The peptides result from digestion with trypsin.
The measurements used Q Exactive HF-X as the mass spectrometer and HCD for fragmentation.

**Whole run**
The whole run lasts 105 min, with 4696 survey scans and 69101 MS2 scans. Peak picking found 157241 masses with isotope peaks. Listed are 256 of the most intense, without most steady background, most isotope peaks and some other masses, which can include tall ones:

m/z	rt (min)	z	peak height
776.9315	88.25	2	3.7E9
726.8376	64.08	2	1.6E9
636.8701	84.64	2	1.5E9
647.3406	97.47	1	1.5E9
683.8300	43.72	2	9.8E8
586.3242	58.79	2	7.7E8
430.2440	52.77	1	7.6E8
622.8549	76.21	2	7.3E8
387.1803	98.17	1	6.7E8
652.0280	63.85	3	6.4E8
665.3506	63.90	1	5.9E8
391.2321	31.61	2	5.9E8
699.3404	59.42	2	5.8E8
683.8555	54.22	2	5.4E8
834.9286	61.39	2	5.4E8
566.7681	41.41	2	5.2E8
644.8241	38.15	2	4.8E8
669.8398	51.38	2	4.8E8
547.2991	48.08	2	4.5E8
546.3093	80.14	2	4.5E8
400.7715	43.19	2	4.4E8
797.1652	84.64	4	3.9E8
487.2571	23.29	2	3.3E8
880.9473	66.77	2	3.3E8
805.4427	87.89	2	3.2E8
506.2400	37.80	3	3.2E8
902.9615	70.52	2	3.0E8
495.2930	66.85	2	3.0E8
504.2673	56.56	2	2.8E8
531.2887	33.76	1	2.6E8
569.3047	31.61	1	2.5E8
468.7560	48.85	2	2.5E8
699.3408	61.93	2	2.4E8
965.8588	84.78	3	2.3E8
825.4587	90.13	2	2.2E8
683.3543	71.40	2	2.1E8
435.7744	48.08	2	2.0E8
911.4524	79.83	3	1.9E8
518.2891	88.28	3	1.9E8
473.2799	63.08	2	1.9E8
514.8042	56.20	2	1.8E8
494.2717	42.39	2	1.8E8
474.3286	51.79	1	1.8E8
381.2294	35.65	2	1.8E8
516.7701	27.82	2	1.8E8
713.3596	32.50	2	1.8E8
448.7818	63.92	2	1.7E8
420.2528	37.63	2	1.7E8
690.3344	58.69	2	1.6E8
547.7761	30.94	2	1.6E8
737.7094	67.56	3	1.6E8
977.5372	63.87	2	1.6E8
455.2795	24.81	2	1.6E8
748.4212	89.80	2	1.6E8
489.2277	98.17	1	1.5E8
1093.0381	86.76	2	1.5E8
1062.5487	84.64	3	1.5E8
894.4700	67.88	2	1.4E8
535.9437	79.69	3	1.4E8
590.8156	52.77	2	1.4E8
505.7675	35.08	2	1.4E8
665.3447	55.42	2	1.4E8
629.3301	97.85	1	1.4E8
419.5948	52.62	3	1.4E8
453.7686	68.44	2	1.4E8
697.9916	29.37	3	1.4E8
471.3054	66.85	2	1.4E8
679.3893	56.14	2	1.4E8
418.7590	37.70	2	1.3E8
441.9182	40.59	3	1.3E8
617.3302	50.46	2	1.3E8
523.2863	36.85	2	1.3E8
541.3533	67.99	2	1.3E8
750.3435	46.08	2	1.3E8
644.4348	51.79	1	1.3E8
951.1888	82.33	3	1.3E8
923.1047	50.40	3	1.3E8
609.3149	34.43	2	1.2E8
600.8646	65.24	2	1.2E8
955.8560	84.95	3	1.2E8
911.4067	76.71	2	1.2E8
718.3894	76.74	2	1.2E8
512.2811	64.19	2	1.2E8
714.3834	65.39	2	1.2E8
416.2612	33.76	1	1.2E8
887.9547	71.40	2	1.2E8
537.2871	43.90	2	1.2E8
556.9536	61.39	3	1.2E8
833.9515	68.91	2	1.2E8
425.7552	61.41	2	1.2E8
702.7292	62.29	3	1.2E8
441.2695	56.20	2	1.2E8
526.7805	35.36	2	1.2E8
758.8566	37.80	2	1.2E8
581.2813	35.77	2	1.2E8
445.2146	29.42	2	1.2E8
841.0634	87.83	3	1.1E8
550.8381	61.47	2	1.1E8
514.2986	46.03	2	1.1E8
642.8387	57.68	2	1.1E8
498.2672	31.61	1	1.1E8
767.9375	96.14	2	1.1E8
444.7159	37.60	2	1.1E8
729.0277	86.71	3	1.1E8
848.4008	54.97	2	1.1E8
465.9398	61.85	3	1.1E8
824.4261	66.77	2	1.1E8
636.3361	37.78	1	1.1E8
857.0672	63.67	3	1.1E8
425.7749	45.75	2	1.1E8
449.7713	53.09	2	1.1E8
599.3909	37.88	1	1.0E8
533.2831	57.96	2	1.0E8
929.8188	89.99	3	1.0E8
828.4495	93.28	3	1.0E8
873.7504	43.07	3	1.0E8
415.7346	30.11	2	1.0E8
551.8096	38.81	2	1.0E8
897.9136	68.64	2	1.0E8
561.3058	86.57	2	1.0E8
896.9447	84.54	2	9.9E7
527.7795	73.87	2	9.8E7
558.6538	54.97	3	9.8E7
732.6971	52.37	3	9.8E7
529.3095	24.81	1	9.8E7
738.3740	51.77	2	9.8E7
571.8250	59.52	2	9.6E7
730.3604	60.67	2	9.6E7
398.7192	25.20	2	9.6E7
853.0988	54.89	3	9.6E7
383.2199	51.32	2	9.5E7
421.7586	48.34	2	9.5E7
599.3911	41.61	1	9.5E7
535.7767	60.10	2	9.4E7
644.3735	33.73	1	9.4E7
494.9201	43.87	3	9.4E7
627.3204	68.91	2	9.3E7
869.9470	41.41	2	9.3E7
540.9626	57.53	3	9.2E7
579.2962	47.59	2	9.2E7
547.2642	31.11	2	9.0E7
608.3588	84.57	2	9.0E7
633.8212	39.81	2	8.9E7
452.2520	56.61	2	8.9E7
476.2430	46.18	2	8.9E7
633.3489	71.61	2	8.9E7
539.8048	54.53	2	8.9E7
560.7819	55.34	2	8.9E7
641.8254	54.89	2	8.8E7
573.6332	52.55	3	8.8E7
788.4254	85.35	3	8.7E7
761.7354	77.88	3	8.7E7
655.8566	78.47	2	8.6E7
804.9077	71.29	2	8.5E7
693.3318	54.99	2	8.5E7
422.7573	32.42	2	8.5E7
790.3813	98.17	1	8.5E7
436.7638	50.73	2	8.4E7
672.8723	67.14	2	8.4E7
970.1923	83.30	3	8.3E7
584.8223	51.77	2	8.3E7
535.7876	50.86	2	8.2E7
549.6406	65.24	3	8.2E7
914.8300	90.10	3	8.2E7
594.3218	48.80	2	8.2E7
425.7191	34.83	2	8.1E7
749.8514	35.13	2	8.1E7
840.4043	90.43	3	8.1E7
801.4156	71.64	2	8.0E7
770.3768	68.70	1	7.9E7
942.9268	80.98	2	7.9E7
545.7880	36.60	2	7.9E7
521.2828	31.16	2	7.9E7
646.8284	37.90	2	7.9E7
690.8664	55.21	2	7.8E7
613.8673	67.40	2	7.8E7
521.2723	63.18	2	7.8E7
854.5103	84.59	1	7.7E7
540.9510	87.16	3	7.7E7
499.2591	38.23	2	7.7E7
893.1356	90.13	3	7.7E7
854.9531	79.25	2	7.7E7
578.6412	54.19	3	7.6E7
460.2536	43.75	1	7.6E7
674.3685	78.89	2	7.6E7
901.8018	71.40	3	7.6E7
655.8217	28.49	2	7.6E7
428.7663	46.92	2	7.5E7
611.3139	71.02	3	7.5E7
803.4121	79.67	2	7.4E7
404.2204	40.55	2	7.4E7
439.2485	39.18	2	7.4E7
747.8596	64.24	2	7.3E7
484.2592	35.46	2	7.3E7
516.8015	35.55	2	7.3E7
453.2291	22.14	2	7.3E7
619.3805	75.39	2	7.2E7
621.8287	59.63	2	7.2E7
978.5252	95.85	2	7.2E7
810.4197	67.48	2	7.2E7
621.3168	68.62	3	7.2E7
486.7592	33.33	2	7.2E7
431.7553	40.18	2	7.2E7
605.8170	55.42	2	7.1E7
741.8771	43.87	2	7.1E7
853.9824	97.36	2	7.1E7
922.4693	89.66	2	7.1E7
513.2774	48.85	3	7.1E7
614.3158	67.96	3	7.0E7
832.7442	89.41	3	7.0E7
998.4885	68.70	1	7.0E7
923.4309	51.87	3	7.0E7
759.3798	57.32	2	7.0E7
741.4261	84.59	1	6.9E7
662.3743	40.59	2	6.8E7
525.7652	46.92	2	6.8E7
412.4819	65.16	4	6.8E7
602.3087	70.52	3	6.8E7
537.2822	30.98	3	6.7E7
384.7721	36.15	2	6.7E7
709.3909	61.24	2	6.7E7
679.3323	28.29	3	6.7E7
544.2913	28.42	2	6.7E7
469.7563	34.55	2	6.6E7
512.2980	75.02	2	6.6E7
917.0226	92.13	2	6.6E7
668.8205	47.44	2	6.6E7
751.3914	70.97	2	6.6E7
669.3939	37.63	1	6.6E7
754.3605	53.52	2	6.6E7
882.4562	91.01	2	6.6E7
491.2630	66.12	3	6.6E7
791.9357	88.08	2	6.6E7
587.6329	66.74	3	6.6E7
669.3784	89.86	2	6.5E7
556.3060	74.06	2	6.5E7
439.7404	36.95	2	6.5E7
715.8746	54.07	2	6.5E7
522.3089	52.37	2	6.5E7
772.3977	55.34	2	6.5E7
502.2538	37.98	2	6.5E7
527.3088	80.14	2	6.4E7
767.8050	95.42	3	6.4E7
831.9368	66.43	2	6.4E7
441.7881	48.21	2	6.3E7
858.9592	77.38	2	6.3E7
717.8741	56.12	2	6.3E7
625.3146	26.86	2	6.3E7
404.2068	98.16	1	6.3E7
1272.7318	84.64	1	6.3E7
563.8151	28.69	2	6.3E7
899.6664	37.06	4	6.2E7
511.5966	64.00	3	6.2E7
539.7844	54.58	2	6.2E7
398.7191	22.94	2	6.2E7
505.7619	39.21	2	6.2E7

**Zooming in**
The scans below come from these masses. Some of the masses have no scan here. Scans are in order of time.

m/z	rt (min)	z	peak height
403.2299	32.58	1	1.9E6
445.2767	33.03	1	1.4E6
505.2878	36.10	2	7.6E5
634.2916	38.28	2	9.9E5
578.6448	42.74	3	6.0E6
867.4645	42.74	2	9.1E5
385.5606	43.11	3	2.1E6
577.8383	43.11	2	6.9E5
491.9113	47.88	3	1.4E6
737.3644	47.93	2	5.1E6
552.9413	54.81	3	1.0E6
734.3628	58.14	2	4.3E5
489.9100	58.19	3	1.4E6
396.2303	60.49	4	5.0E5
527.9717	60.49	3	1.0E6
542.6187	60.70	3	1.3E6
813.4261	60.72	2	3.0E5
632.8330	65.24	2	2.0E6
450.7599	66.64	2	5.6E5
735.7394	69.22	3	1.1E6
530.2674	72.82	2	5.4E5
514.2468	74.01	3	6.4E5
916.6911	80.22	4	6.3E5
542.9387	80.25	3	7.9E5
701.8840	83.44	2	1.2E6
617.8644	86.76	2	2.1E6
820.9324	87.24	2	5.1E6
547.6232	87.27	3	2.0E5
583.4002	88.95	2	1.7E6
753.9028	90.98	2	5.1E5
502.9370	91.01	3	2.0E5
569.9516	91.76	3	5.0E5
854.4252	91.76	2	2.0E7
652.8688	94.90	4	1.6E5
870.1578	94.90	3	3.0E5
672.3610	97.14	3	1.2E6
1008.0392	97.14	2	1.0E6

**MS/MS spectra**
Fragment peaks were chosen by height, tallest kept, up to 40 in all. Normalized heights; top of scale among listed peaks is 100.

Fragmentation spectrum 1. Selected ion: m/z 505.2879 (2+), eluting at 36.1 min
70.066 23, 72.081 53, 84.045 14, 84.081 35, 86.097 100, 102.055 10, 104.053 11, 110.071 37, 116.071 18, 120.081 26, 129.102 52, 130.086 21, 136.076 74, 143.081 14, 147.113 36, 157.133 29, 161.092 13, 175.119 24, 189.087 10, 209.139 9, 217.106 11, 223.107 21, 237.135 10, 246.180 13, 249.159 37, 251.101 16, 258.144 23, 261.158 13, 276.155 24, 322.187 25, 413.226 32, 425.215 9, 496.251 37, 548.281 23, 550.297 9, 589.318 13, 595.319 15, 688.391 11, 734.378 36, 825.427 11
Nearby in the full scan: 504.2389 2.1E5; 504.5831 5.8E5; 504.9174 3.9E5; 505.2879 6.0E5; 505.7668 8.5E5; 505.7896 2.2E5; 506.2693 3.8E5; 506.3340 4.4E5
Best match: AIHVVVDEK (near certain)
Fragment assignments: y1 147.113; y2 276.155; y5 589.318; y6 688.391; y7^2+ 413.226; b3 322.187; y1-18 129.102; y1-17 130.086; y2-18 258.144; a2 157.133; HV-28 internal 209.139; HV internal 237.135; imm(V) 72.081; imm(E-18) 84.045; imm(K-17) 84.081; imm(L/I) 86.097; imm(E) 102.055; imm(H) 110.071

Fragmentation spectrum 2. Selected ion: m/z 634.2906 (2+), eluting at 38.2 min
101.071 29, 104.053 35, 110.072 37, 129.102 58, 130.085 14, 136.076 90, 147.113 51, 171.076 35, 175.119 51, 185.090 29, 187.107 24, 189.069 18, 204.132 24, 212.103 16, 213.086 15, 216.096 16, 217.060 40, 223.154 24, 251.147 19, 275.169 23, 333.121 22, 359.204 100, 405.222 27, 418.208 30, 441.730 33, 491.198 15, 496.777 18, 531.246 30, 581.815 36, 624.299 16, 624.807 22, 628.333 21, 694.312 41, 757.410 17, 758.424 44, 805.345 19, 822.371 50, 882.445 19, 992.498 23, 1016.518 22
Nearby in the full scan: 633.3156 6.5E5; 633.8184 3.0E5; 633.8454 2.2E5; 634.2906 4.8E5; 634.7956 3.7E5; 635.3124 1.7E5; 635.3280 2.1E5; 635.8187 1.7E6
Best match: MGSGIQYGDPSR (near certain)
Fragment assignments: y1 175.119; y3 359.204; y5 531.246; y6 694.312; y7 822.371; b2 189.069; b4 333.121; y7-17 805.345; imm(Q) 101.071; imm(M) 104.053; imm(Y) 136.076

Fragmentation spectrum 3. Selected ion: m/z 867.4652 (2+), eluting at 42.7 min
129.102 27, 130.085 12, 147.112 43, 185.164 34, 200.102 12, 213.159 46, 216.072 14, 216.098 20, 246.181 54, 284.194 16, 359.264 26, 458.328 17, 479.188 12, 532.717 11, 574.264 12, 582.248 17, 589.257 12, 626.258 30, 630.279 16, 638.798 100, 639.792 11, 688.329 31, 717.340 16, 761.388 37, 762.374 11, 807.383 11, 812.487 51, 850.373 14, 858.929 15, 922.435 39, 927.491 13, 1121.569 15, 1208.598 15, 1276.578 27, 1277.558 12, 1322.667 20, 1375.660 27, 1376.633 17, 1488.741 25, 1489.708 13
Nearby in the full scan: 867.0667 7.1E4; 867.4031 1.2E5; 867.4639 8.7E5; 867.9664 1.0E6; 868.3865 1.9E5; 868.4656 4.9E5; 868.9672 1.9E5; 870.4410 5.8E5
Best match: none found

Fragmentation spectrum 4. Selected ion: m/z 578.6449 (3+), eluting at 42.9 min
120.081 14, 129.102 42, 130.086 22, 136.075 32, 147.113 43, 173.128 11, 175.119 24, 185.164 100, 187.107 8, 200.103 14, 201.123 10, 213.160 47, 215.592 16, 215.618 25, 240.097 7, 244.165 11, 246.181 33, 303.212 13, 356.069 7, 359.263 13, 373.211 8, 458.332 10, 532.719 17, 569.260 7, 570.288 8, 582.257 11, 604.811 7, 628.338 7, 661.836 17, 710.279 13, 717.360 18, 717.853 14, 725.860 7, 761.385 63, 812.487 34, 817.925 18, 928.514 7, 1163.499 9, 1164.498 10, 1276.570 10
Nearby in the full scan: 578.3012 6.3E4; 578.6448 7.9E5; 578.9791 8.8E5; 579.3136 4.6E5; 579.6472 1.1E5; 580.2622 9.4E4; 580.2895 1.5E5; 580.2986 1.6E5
Best match: no peptide assigned

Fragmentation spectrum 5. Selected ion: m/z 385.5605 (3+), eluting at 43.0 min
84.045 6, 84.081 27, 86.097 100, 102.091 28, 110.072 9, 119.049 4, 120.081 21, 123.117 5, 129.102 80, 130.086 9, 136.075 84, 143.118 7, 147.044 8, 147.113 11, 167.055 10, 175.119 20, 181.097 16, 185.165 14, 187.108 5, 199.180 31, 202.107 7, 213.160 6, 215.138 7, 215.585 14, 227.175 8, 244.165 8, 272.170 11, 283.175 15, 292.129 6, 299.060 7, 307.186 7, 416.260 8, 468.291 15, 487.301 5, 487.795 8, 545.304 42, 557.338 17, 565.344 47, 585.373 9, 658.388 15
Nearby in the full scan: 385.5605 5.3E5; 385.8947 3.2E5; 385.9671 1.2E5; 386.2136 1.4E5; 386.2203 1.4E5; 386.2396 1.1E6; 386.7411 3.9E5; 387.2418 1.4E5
Best match: YQGIKPPVPR (near certain)
Fragment assignments: y1 175.119; y2 272.170; y4 468.291; y5 565.344; y5^2+ 283.175; b2 292.129; y9-17^2+ 487.795; imm(Q-17) 84.045; imm(K-17) 84.081; imm(L/I) 86.097; imm(Y) 136.075

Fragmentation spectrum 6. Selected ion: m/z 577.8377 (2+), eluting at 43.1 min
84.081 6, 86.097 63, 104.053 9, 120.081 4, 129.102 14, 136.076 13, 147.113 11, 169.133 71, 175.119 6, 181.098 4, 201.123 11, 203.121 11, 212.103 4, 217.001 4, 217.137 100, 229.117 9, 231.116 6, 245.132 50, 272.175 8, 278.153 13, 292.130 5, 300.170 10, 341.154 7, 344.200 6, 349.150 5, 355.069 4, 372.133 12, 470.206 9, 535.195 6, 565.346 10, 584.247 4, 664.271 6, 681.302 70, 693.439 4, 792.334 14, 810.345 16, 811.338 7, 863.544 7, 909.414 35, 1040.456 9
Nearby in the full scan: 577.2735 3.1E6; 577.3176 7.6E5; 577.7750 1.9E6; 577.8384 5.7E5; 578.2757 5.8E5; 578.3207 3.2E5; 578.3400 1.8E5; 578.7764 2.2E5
The same neutral mass as scan 5, at another charge and at about the same time. The peaks in common include scan 5's b2, y1, y2 and y5.
Best match: YQGIKPPVPR (near certain)
Fragment assignments: y1 175.119; y2 272.175; y5 565.346; y6 693.439; y8 863.544; b2 292.130; b3 349.150; b6^2+ 344.200; imm(K-17) 84.081; imm(L/I) 86.097; imm(Y) 136.076

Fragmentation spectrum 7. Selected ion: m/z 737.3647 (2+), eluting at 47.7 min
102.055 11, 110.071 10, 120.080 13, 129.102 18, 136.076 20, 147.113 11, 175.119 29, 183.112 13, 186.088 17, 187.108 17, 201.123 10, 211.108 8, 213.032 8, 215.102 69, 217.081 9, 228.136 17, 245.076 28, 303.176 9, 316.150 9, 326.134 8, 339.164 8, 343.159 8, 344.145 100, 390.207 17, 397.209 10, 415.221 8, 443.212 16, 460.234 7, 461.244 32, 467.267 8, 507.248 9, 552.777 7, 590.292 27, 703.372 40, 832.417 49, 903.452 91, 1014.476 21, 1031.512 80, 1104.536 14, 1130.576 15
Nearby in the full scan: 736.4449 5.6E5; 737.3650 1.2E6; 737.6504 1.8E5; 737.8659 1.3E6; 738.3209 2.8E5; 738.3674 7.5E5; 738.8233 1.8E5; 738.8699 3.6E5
Best match: VDEVQAELEASQR (near certain)
Fragment assignments: y1 175.119; y2 303.176; y3 390.207; y4 461.244; y5 590.292; y6 703.372; y7 832.417; y8 903.452; y9 1031.512; y10 1130.576; b2 215.102; b3 344.145; b4 443.212; y9-17 1014.476; y9-18^2+ 507.248; b3-18 326.134; a2 187.108; a3 316.150; a4 415.221; DE-28 internal 217.081; VQ internal 228.136; DE internal 245.076; imm(E) 102.055

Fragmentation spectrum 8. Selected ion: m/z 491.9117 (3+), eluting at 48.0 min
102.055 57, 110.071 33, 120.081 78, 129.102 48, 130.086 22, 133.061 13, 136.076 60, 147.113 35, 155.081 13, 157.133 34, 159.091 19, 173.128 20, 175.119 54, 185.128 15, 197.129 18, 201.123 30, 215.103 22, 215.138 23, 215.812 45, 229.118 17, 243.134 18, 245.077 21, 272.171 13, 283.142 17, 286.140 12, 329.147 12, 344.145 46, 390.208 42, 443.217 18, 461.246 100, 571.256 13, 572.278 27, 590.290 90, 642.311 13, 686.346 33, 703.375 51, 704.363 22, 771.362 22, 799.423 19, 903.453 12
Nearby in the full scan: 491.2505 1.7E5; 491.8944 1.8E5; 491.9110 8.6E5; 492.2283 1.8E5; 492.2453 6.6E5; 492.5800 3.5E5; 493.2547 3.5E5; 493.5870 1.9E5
The same neutral mass as scan 7, in a different charge state and at about the same time. The peaks in common include scan 7's b3, b4, y1, y3, y4, y5, y6 and y8.
Best match: VDEVQAELEASQR (near certain)
Fragment assignments: y1 175.119; y3 390.208; y4 461.246; y5 590.290; y6 703.375; y8 903.453; b2 215.103; b3 344.145; b4 443.217; b6 642.311; y5-18 572.278; y6-17 686.346; EV-28 internal 201.123; EL-28 internal 215.138; EV internal 229.118; EL internal 243.134; DE internal 245.077; QAE internal 329.147; imm(E) 102.055

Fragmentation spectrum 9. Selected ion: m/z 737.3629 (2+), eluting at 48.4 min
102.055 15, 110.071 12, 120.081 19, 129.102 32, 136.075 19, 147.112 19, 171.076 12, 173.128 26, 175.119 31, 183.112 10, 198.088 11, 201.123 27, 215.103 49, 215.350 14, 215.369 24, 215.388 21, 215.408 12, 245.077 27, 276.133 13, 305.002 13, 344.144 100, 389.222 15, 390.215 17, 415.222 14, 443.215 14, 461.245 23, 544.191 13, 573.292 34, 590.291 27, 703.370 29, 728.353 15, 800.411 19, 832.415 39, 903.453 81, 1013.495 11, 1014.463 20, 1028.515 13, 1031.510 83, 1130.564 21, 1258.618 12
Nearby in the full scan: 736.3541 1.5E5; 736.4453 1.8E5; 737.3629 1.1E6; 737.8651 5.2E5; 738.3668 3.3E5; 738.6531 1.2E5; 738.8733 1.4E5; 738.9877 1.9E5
Same neutral mass as scan 8, in a different charge state and at about the same time. Recurring here: that scan's b3, b4, y1, y3, y4, y5, y6 and y8.
Best match: VDEVQAELEASQR (near certain)
Fragment assignments: y1 175.119; y3 390.215; y4 461.245; y5 590.291; y6 703.370; y7 832.415; y8 903.453; y9 1031.510; y10 1130.564; b2 215.103; b3 344.144; b4 443.215; a4 415.222; parent-18^2+ 728.353; DE internal 245.077; imm(E) 102.055

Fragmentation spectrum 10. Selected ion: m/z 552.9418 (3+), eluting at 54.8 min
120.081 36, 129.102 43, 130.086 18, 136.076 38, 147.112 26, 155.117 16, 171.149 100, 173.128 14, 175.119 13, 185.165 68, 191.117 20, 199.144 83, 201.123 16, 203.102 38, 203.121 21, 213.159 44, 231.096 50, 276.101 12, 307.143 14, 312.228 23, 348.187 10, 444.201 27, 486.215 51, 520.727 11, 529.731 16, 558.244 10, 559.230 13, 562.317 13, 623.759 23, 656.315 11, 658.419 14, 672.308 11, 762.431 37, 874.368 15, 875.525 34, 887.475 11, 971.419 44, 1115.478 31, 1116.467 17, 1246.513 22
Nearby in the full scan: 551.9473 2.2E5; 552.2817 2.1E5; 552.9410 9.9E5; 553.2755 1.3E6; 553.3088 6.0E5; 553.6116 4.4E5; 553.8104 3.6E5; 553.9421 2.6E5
Best match: unidentified

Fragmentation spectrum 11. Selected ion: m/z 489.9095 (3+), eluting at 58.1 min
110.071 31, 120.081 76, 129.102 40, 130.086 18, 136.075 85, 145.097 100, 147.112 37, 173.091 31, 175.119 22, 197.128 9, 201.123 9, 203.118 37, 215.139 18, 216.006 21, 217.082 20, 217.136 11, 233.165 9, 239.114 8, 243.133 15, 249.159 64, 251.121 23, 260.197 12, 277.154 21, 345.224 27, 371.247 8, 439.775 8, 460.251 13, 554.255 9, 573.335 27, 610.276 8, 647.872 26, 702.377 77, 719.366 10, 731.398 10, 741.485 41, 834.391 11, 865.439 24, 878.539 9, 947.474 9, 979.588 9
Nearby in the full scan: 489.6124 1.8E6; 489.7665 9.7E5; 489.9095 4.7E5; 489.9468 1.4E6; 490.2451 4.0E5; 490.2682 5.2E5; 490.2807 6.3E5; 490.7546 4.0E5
Best match: FMIELDGTDNKGK (very likely)
Fragment assignments: y1 147.112; y7 719.366; y8 834.391; y9 947.474; y1-18 129.102; y1-17 130.086; a2 251.121; imm(F) 120.081

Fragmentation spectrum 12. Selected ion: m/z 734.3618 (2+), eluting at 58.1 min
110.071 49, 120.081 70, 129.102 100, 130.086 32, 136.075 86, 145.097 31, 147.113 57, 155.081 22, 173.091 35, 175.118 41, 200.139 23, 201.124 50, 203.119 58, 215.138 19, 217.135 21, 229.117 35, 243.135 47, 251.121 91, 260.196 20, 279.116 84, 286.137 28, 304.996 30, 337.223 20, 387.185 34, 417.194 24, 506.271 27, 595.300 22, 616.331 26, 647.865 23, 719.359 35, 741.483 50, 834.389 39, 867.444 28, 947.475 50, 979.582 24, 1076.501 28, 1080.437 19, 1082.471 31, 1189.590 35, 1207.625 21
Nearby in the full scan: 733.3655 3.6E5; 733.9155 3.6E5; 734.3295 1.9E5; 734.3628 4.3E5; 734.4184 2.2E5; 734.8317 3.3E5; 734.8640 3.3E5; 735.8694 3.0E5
The same neutral mass as scan 11, at another charge and at about the same time. The peaks in common include that scan's y1, y7, y8 and y9.
Best match: FMIELDGTDNKGK (near certain)
Fragment assignments: y1 147.113; y7 719.359; y8 834.389; y9 947.475; y10 1076.501; y11 1189.590; y11^2+ 595.300; b2 279.116; y1-18 129.102; y1-17 130.086; a2 251.121; LDG internal 286.137; LDGT internal 387.185; imm(F) 120.081

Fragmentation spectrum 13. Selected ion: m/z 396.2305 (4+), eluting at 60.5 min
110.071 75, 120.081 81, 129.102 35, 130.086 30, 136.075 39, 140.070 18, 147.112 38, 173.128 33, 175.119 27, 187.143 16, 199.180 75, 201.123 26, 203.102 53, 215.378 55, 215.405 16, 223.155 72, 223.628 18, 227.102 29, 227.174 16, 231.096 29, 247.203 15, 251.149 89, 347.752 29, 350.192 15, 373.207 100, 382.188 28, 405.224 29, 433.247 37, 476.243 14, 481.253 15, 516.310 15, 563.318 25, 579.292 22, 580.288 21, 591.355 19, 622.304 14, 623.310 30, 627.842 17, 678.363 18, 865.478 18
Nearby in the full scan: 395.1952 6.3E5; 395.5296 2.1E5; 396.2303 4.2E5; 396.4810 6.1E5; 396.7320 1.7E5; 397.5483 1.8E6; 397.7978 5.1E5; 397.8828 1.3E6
Best match: LLTEFLHNKIPEK (near certain)
Fragment assignments: y1 147.112; y3 373.207; y7 865.478; y7^2+ 433.247; y9^2+ 563.318; y10^2+ 627.842; y11^2+ 678.363; b2 227.174; y1-18 129.102; y1-17 130.086; b8-17^2+ 476.243; a2 199.180; TE-28 internal 203.102; LH-28 internal 223.155; PE internal 227.102; TE internal 231.096; LH internal 251.149; imm(H) 110.071; imm(F) 120.081

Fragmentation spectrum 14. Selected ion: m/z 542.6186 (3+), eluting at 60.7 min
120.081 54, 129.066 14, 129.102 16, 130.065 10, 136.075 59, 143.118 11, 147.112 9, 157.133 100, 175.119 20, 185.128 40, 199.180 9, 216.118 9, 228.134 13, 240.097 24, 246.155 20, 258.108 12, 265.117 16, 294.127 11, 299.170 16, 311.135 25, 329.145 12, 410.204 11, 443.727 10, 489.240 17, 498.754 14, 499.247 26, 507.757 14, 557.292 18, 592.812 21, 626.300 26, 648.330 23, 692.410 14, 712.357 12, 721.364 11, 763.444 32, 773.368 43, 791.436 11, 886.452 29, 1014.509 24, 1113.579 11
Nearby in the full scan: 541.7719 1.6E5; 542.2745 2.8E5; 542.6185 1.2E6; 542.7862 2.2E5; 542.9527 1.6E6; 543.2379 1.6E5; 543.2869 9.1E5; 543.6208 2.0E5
Best match: ALEQAVQIFHNEAR (near certain)
Fragment assignments: y1 175.119; y2 246.155; y4 489.240; y5 626.300; y6 773.368; y7 886.452; y7^2+ 443.727; y8 1014.509; y8^2+ 507.757; y9 1113.579; y9^2+ 557.292; y10^2+ 592.812; y12^2+ 721.364; b2 185.128; y8-18^2+ 498.754; y8-17^2+ 499.247; y11-17^2+ 648.330; y12-18^2+ 712.357; a2 157.133; VQ internal 228.134; EQ-18 internal 240.097; EQ internal 258.108; QAV internal 299.170; EQA-18 internal 311.135; EQA internal 329.145; imm(F) 120.081

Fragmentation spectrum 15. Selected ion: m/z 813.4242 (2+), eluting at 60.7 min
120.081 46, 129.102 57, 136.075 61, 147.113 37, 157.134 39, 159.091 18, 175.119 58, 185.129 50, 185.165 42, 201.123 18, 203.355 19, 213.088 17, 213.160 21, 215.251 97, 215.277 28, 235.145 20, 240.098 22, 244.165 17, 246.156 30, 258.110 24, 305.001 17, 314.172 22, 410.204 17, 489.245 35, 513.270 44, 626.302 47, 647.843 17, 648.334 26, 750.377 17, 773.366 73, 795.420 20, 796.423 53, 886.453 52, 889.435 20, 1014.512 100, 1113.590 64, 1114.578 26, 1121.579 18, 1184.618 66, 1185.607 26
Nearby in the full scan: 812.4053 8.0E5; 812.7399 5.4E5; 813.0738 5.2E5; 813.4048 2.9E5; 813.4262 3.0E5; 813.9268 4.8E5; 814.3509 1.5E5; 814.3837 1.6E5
The same neutral mass as scan 14, at another charge and at about the same time. Recurring here: scan 14's y1, y2, y4, y5, y6, y7, y8 and y9.
Best match: ALEQAVQIFHNEAR (near certain)
Fragment assignments: y1 175.119; y2 246.156; y4 489.245; y5 626.302; y6 773.366; y7 886.453; y8 1014.512; y9 1113.590; y10 1184.618; b2 185.129; b3 314.172; b5 513.270; y11-18^2+ 647.843; y11-17^2+ 648.334; a2 157.134; EQ-18 internal 240.098; EQ internal 258.110; imm(F) 120.081

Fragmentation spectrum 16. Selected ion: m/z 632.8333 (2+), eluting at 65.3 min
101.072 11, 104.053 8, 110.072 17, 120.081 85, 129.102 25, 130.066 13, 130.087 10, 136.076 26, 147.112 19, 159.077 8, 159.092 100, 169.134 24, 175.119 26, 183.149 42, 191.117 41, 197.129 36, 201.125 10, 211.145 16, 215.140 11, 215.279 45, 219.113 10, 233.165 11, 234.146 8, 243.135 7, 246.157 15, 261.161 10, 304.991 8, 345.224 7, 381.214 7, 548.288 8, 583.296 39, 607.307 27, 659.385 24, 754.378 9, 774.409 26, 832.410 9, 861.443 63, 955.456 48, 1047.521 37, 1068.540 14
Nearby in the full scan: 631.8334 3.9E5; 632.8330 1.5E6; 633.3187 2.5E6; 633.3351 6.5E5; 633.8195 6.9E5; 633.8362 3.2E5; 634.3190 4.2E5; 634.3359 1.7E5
Best match: VPLSNFPEFSK (near certain)
Fragment assignments: y1 147.112; y2 234.146; y3 381.214; y5 607.307; y6 754.378; y8 955.456; y9 1068.540; y10^2+ 583.296; b2 197.129; y1-18 129.102; y1-17 130.087; a2 169.134; imm(F) 120.081

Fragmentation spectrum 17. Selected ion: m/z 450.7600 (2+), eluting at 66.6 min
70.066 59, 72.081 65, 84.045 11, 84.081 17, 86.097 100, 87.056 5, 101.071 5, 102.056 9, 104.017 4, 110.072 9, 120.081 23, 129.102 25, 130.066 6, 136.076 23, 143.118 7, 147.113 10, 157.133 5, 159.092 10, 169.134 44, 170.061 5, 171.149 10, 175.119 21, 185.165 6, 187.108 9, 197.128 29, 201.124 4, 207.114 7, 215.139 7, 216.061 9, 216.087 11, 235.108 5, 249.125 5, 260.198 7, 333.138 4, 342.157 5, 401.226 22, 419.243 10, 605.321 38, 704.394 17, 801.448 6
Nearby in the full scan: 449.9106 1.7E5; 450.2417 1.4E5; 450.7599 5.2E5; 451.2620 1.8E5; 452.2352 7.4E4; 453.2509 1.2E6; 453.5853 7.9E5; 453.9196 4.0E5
Best match: VPVWIMR (near certain)
Fragment assignments: y1 175.119; y3 419.243; y4 605.321; y5 704.394; y6 801.448; y6^2+ 401.226; b2 197.128; a2 169.134; imm(P) 70.066; imm(V) 72.081; imm(L/I) 86.097; imm(W) 159.092

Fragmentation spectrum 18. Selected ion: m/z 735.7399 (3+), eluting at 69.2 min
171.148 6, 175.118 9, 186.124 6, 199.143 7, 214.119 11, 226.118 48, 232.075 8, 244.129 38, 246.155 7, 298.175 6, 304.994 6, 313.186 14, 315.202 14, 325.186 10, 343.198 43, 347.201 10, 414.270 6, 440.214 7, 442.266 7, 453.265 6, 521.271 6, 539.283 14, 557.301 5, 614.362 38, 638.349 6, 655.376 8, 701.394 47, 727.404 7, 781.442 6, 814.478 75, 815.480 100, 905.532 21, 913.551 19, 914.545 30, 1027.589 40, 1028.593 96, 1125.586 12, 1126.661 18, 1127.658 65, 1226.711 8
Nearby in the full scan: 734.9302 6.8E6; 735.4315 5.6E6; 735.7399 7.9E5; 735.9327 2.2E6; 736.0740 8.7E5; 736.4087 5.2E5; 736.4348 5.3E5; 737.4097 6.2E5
Best match: LSSDQLAVQSASLPHAVNIVR (toss-up)
Fragment assignments: y1 175.118; y8 905.532; y8^2+ 453.265; y15^2+ 781.442

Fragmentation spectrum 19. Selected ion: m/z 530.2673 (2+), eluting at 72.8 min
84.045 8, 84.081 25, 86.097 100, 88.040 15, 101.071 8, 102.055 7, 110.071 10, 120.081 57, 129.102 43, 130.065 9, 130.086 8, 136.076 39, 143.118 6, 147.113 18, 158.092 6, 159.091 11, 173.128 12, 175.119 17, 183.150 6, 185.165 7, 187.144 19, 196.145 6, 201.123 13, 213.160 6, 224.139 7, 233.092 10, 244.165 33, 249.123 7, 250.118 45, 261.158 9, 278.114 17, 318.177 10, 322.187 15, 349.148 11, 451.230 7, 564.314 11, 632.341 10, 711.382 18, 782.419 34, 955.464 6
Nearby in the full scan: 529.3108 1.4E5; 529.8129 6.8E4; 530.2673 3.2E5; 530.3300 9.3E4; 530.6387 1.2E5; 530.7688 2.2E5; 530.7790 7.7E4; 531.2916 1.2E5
Best match: NYAFLEFR (near certain)
Fragment assignments: y1 175.119; y2 322.187; y3 451.230; y4 564.314; y5 711.382; y6 782.419; b2 278.114; b3 349.148; y1-17 158.092; a2 250.118; FL internal 261.158; imm(E-18) 84.045; imm(L/I) 86.097; imm(E) 102.055; imm(F) 120.081; imm(Y) 136.076

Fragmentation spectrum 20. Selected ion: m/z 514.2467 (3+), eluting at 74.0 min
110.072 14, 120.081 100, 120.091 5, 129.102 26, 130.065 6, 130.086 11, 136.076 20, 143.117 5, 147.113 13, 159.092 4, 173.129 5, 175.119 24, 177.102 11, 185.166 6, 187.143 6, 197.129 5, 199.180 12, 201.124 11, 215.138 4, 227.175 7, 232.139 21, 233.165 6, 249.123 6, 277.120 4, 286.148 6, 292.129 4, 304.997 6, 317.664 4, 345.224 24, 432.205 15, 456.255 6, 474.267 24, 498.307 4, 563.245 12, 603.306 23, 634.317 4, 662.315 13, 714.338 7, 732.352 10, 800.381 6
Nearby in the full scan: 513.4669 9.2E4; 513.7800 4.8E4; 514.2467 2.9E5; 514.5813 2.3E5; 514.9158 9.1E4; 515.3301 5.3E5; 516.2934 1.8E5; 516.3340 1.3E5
Best match: FFHMVFEEEIGR (near certain)
Fragment assignments: y1 175.119; y2 232.139; y3 345.224; y4 474.267; y5 603.306; y6 732.352; b3 432.205; b4 563.245; b5 662.315; y4-18 456.255; y6-18 714.338; a5 634.317; FE-28 internal 249.123; FE internal 277.120; imm(H) 110.072; imm(F) 120.081

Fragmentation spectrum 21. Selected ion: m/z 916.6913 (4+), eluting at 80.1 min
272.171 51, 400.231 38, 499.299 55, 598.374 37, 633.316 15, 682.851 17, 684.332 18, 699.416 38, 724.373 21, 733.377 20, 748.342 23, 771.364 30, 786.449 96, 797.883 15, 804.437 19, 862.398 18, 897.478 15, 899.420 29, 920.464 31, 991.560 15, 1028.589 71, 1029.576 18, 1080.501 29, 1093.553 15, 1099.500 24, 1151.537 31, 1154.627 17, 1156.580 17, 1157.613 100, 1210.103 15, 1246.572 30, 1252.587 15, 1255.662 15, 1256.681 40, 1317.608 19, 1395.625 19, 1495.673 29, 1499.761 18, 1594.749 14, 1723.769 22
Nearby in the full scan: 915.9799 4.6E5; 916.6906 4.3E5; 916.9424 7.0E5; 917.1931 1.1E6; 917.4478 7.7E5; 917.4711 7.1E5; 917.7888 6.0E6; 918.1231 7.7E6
Best match: FLDTHGSHVVTAVTFGASIDQYAFGE[+14.0157]QSSSYTAR (toss-up)
Fragment assignments: y6 684.332; y7 771.364; y8 899.420; y10 1099.500; y11 1246.572; y12 1317.608; y15 1723.769; b10 1093.553; b12^2+ 633.316; b13^2+ 682.851; b14^2+ 733.377; b14-18^2+ 724.373

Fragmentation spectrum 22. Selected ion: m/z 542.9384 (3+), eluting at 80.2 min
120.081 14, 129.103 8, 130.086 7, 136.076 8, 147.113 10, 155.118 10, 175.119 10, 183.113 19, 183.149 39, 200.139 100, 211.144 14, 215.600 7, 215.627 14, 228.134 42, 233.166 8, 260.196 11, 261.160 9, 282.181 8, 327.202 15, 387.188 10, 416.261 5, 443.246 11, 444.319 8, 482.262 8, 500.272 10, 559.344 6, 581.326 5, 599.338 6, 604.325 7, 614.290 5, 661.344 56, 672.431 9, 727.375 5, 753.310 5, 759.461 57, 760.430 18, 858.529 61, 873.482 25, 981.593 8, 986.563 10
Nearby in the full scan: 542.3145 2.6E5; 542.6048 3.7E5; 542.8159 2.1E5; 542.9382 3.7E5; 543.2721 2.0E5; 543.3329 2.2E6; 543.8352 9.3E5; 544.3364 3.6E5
Best match: IFMSC[+57.0215]NLVGGMLQR with an M+1 precursor (very likely)
Fragment assignments: y1 175.119; y3 416.261; y5 604.325; y6 661.344; b2 261.160; b6 753.310; a2 233.166; NLV internal 327.202; imm(F) 120.081

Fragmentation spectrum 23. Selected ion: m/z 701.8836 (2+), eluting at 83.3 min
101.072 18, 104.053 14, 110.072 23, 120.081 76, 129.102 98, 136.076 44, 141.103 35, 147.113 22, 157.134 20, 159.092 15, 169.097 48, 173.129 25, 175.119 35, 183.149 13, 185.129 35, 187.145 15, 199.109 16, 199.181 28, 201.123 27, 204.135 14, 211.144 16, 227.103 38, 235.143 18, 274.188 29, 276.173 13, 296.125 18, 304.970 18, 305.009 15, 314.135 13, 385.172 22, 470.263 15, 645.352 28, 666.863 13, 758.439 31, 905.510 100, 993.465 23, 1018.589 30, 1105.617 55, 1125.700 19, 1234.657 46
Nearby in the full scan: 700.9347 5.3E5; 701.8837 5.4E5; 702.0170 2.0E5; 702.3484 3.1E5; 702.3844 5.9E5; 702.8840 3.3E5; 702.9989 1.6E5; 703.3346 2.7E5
Best match: APESLFLLEEVR (near certain)
Fragment assignments: y1 175.119; y2 274.188; y5 645.352; y6 758.439; y7 905.510; y8 1018.589; y9 1105.617; y10 1234.657; b2 169.097; b4 385.172; a2 141.103; SL-28 internal 173.129; PE-28 internal 199.109; SL internal 201.123; PE internal 227.103; PES-18 internal 296.125; PES internal 314.135; imm(F) 120.081

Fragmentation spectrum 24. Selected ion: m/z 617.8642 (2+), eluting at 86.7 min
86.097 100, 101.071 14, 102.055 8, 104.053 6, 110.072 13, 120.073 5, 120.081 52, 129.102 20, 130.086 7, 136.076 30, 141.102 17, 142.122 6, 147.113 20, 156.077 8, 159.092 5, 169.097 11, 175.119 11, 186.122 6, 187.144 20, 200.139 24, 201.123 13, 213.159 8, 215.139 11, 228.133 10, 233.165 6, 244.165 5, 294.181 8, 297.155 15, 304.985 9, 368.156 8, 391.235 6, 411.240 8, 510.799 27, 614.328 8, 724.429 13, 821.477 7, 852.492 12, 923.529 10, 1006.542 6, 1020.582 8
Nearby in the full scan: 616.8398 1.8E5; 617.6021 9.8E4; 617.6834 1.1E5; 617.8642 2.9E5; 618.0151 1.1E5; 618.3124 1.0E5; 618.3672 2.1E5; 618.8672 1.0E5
Best match: LTPAQFAVLFK (near certain)
Fragment assignments: y1 147.113; y2 294.181; y6 724.429; y7 852.492; y8 923.529; y9 1020.582; y9^2+ 510.799; b2 215.139; y1-18 129.102; y1-17 130.086; a2 187.144; PA-28 internal 141.102; PA internal 169.097; VL internal 213.159; PAQ internal 297.155; PAQFAV internal 614.328; imm(L/I) 86.097; imm(Q) 101.071; imm(F) 120.081

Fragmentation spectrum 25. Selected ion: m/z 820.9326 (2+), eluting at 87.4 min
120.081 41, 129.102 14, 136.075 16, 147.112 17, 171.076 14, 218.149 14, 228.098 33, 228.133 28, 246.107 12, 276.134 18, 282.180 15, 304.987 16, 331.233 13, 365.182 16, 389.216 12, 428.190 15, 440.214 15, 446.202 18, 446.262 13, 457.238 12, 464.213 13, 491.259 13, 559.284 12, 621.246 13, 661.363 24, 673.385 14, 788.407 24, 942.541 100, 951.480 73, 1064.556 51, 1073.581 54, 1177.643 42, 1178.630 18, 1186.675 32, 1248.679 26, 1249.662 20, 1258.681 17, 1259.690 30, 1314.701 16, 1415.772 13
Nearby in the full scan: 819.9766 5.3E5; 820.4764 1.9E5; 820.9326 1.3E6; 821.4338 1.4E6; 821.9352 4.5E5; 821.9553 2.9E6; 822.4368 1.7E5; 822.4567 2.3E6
Best match: STGFALIYDNLDIAK (near certain)
Fragment assignments: y1 147.112; y2 218.149; y3 331.233; y4 446.262; y6 673.385; y7 788.407; y8 951.480; y9 1064.556; y10 1177.643; y11 1248.679; b3 246.107; b5 464.213; y1-18 129.102; b2-18 171.076; b3-18 228.098; b5-18 446.202; b6-18 559.284; NL internal 228.133; GFA internal 276.134; GFAL internal 389.216; imm(F) 120.081; imm(Y) 136.075

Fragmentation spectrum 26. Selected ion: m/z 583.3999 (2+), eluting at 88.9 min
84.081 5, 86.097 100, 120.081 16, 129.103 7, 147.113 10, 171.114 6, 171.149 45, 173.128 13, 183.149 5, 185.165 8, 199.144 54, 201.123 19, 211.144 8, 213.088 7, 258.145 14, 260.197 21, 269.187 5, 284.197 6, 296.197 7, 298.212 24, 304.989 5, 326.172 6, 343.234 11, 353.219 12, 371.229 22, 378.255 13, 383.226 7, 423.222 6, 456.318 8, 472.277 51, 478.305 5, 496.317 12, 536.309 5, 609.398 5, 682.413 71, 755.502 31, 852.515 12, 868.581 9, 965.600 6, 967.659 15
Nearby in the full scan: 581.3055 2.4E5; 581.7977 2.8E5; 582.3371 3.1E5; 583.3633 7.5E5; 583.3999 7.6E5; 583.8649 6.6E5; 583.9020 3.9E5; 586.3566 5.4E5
Best match: VVVLPTIALIK (very likely)
Fragment assignments: y1 147.113; y2 260.197; y7 755.502; y7^2+ 378.255; y8 868.581; y9 967.659; b2 199.144; b3 298.212; b6 609.398; y1-18 129.103; a2 171.149; LP-28 internal 183.149; LP internal 211.144; PTIA internal 383.226; imm(K-17) 84.081; imm(L/I) 86.097

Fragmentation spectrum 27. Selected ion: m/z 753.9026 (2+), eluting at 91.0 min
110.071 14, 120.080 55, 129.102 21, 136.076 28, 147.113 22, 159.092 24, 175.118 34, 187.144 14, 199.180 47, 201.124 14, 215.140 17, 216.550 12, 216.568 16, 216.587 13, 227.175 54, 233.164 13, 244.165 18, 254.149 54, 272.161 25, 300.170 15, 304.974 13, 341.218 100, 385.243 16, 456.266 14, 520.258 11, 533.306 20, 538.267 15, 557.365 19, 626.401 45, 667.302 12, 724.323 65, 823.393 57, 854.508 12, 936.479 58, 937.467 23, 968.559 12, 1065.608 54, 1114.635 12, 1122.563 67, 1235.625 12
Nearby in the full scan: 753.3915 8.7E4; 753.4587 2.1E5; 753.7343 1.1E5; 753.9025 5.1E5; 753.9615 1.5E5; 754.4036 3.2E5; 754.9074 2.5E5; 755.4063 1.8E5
Best match: ASILWLVGEYAER (near certain)
Fragment assignments: y1 175.118; y4 538.267; y5 667.302; y6 724.323; y7 823.393; y8 936.479; y9 1122.563; y10 1235.625; b3 272.161; b4 385.243; y4-18 520.258; b3-18 254.149; a3 244.165; IL-28 internal 199.180; SI internal 201.124; IL internal 227.175; LW internal 300.170; imm(Y) 136.076; imm(W) 159.092

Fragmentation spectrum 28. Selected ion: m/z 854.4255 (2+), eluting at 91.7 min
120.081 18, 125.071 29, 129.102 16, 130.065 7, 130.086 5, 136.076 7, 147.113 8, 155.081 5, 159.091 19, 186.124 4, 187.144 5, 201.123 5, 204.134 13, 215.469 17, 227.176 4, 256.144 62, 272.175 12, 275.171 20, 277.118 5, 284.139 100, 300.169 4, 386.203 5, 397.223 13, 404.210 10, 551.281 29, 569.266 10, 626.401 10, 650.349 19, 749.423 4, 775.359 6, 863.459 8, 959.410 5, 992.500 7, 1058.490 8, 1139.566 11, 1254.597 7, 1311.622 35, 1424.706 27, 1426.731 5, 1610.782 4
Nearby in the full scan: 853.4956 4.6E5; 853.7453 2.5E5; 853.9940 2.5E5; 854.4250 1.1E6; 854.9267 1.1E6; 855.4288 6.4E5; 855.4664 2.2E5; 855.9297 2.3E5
Best match: PWLGDFENVVFEAGK (near certain)
Fragment assignments: y1 147.113; y2 204.134; y3 275.171; y4 404.210; y5 551.281; y6 650.349; y7 749.423; y8 863.459; y9 992.500; y10 1139.566; y11 1254.597; y12 1311.622; y13 1424.706; y14 1610.782; b2 284.139; b3 397.223; b5 569.266; b9 1058.490; y1-18 129.102; y1-17 130.086; y2-18 186.124; y4-18 386.203; a2 256.144; WL-28 internal 272.175; FE internal 277.118; WL internal 300.169; imm(F) 120.081; imm(W) 159.091

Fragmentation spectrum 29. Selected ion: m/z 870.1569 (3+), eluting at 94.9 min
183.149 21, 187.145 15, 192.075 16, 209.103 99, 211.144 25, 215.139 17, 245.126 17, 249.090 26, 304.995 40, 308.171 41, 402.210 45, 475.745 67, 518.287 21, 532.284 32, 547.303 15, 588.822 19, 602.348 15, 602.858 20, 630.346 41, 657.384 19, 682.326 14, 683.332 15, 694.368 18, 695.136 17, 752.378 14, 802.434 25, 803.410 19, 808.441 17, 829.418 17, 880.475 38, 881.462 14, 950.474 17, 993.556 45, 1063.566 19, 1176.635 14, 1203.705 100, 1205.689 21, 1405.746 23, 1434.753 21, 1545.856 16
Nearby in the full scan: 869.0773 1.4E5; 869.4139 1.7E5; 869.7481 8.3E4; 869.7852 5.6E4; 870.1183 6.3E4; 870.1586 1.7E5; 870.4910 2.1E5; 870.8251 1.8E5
Best match: AHVTSVAHFILTQPLLSFVISEAK (very likely)
Fragment assignments: y5 547.303; y8 880.475; y9 993.556; y11 1203.705; y11^2+ 602.348; y14 1545.856; b2 209.103; b3 308.171; b8 803.410; b8^2+ 402.210; b9 950.474; b9^2+ 475.745; b10 1063.566; b10^2+ 532.284; b11 1176.635; b11^2+ 588.822; b13 1405.746; b15^2+ 808.441; y12-18^2+ 657.384; b12-18^2+ 630.346; b13-18^2+ 694.368; PL-28 internal 183.149; PL internal 211.144; LT internal 215.139

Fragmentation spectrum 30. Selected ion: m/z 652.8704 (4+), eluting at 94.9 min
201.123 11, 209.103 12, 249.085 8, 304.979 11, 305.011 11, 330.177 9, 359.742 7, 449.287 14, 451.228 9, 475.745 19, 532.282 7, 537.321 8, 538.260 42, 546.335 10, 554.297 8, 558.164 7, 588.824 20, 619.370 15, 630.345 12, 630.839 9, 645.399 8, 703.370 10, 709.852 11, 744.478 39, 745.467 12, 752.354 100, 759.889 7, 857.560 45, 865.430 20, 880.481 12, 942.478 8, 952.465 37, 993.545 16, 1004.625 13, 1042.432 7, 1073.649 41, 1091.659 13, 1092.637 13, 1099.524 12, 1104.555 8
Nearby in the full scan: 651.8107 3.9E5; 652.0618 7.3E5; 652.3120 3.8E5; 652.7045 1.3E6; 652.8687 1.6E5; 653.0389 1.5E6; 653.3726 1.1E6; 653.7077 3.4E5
The same neutral mass as scan 29, in a different charge state and at about the same time. The peaks in common include that scan's b2, b9^2+, b10^2+, b11^2+, y8 and y9.
Best match: AHVTSVAHFILTQPLLSFVISEAK (likely)
Fragment assignments: y8 880.481; y9 993.545; b2 209.103; b9^2+ 475.745; b10^2+ 532.282; b11^2+ 588.824; b13^2+ 703.370; y2-17 201.123; b12-18^2+ 630.345

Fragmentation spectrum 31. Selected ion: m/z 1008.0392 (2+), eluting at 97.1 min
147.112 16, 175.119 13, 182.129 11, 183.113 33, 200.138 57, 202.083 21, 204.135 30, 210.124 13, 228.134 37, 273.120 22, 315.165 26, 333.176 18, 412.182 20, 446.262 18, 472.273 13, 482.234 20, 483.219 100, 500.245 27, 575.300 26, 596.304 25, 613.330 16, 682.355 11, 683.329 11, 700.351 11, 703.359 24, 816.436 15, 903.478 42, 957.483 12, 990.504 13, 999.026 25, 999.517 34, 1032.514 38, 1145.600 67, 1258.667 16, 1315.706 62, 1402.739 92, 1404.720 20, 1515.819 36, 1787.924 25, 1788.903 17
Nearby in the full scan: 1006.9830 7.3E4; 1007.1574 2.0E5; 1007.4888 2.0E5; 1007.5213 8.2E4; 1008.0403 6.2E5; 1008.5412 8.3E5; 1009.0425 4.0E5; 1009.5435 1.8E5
Best match: QVSNALSGILESLQELEGK (near certain)
Fragment assignments: y1 147.112; y2 204.135; y3 333.176; y4 446.262; y5 575.300; y6 703.359; y7 816.436; y8 903.478; y9 1032.514; y10 1145.600; y11 1258.667; y12 1315.706; y13 1402.739; y14 1515.819; y17 1787.924; b2 228.134; b3 315.165; b5 500.245; b6 613.330; b7 700.351; b2-18 210.124; b4-17 412.182; b5-18 482.234; b5-17 483.219; b6-17 596.304; b7-18 682.355; b7-17 683.329; a2 200.138; parent-18^2+ 999.026; parent-17^2+ 999.517; SN internal 202.083; SNA internal 273.120

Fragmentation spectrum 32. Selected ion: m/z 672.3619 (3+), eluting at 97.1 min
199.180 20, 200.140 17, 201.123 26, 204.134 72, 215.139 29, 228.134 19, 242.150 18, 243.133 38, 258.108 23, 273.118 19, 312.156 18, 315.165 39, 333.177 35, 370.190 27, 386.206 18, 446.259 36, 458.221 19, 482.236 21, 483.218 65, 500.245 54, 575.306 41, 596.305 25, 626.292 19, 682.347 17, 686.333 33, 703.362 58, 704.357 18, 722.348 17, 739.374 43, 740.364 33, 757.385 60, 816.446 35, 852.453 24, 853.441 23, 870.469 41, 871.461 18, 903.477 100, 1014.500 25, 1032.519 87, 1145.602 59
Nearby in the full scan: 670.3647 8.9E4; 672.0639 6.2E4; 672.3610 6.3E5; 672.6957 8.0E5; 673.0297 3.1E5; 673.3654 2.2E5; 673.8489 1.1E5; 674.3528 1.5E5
Same neutral mass as scan 31, at another charge and at about the same time. Recurring here: that scan's y3, y4, y5, y6, y7, y8, y9 and y10.
Best match: QVSNALSGILESLQELEGK (near certain)
Fragment assignments: y2 204.134; y3 333.177; y4 446.259; y5 575.306; y6 703.362; y7 816.446; y8 903.477; y9 1032.519; y10 1145.602; b2 228.134; b3 315.165; b5 500.245; b8 757.385; b9 870.469; y6-17 686.333; y9-18 1014.500; b5-18 482.236; b5-17 483.218; b6-17 596.305; b7-18 682.347; b8-18 739.374; b8-17 740.364; b9-18 852.453; b9-17 853.441; a2 200.140; LS internal 201.123; LE-28 internal 215.139; LQ internal 242.150; LE internal 243.133; QE internal 258.108; SNA internal 273.118; SNAL internal 386.206; ESLQ internal 458.221

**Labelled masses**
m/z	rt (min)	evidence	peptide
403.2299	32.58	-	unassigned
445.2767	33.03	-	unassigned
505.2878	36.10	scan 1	AIHVVVDEK
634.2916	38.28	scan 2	MGSGIQYGDPSR
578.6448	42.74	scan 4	unassigned
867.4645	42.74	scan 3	unassigned
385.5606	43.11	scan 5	YQGIKPPVPR
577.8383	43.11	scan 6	YQGIKPPVPR
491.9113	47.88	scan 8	VDEVQAELEASQR
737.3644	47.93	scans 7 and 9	VDEVQAELEASQR
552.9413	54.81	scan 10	unassigned
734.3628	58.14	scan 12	FMIELDGTDNKGK
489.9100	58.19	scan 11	FMIELDGTDNKGK
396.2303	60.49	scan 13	LLTEFLHNKIPEK
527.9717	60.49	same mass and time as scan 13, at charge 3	LLTEFLHNKIPEK
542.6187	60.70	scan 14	ALEQAVQIFHNEAR
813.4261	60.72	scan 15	ALEQAVQIFHNEAR
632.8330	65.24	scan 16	VPLSNFPEFSK
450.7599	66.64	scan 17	VPVWIMR
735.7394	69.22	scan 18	LSSDQLAVQSASLPHAVNIVR (only a guess)
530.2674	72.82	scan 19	NYAFLEFR
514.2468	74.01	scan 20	FFHMVFEEEIGR
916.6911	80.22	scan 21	FLDTHGSHVVTAVTFGASIDQYAFGE[+14.0157]QSSSYTAR (only a guess)
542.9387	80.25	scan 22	IFMSC[+57.0215]NLVGGMLQR with an M+1 precursor
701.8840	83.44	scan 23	APESLFLLEEVR
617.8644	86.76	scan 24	LTPAQFAVLFK
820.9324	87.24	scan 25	STGFALIYDNLDIAK
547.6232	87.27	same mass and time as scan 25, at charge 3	STGFALIYDNLDIAK
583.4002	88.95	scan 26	VVVLPTIALIK
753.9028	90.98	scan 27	ASILWLVGEYAER
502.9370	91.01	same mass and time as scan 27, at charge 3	ASILWLVGEYAER
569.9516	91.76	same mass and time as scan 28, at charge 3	PWLGDFENVVFEAGK
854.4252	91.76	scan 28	PWLGDFENVVFEAGK
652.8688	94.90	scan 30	AHVTSVAHFILTQPLLSFVISEAK (uncertain)
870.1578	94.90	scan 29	AHVTSVAHFILTQPLLSFVISEAK
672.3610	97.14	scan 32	QVSNALSGILESLQELEGK
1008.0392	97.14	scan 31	QVSNALSGILESLQELEGK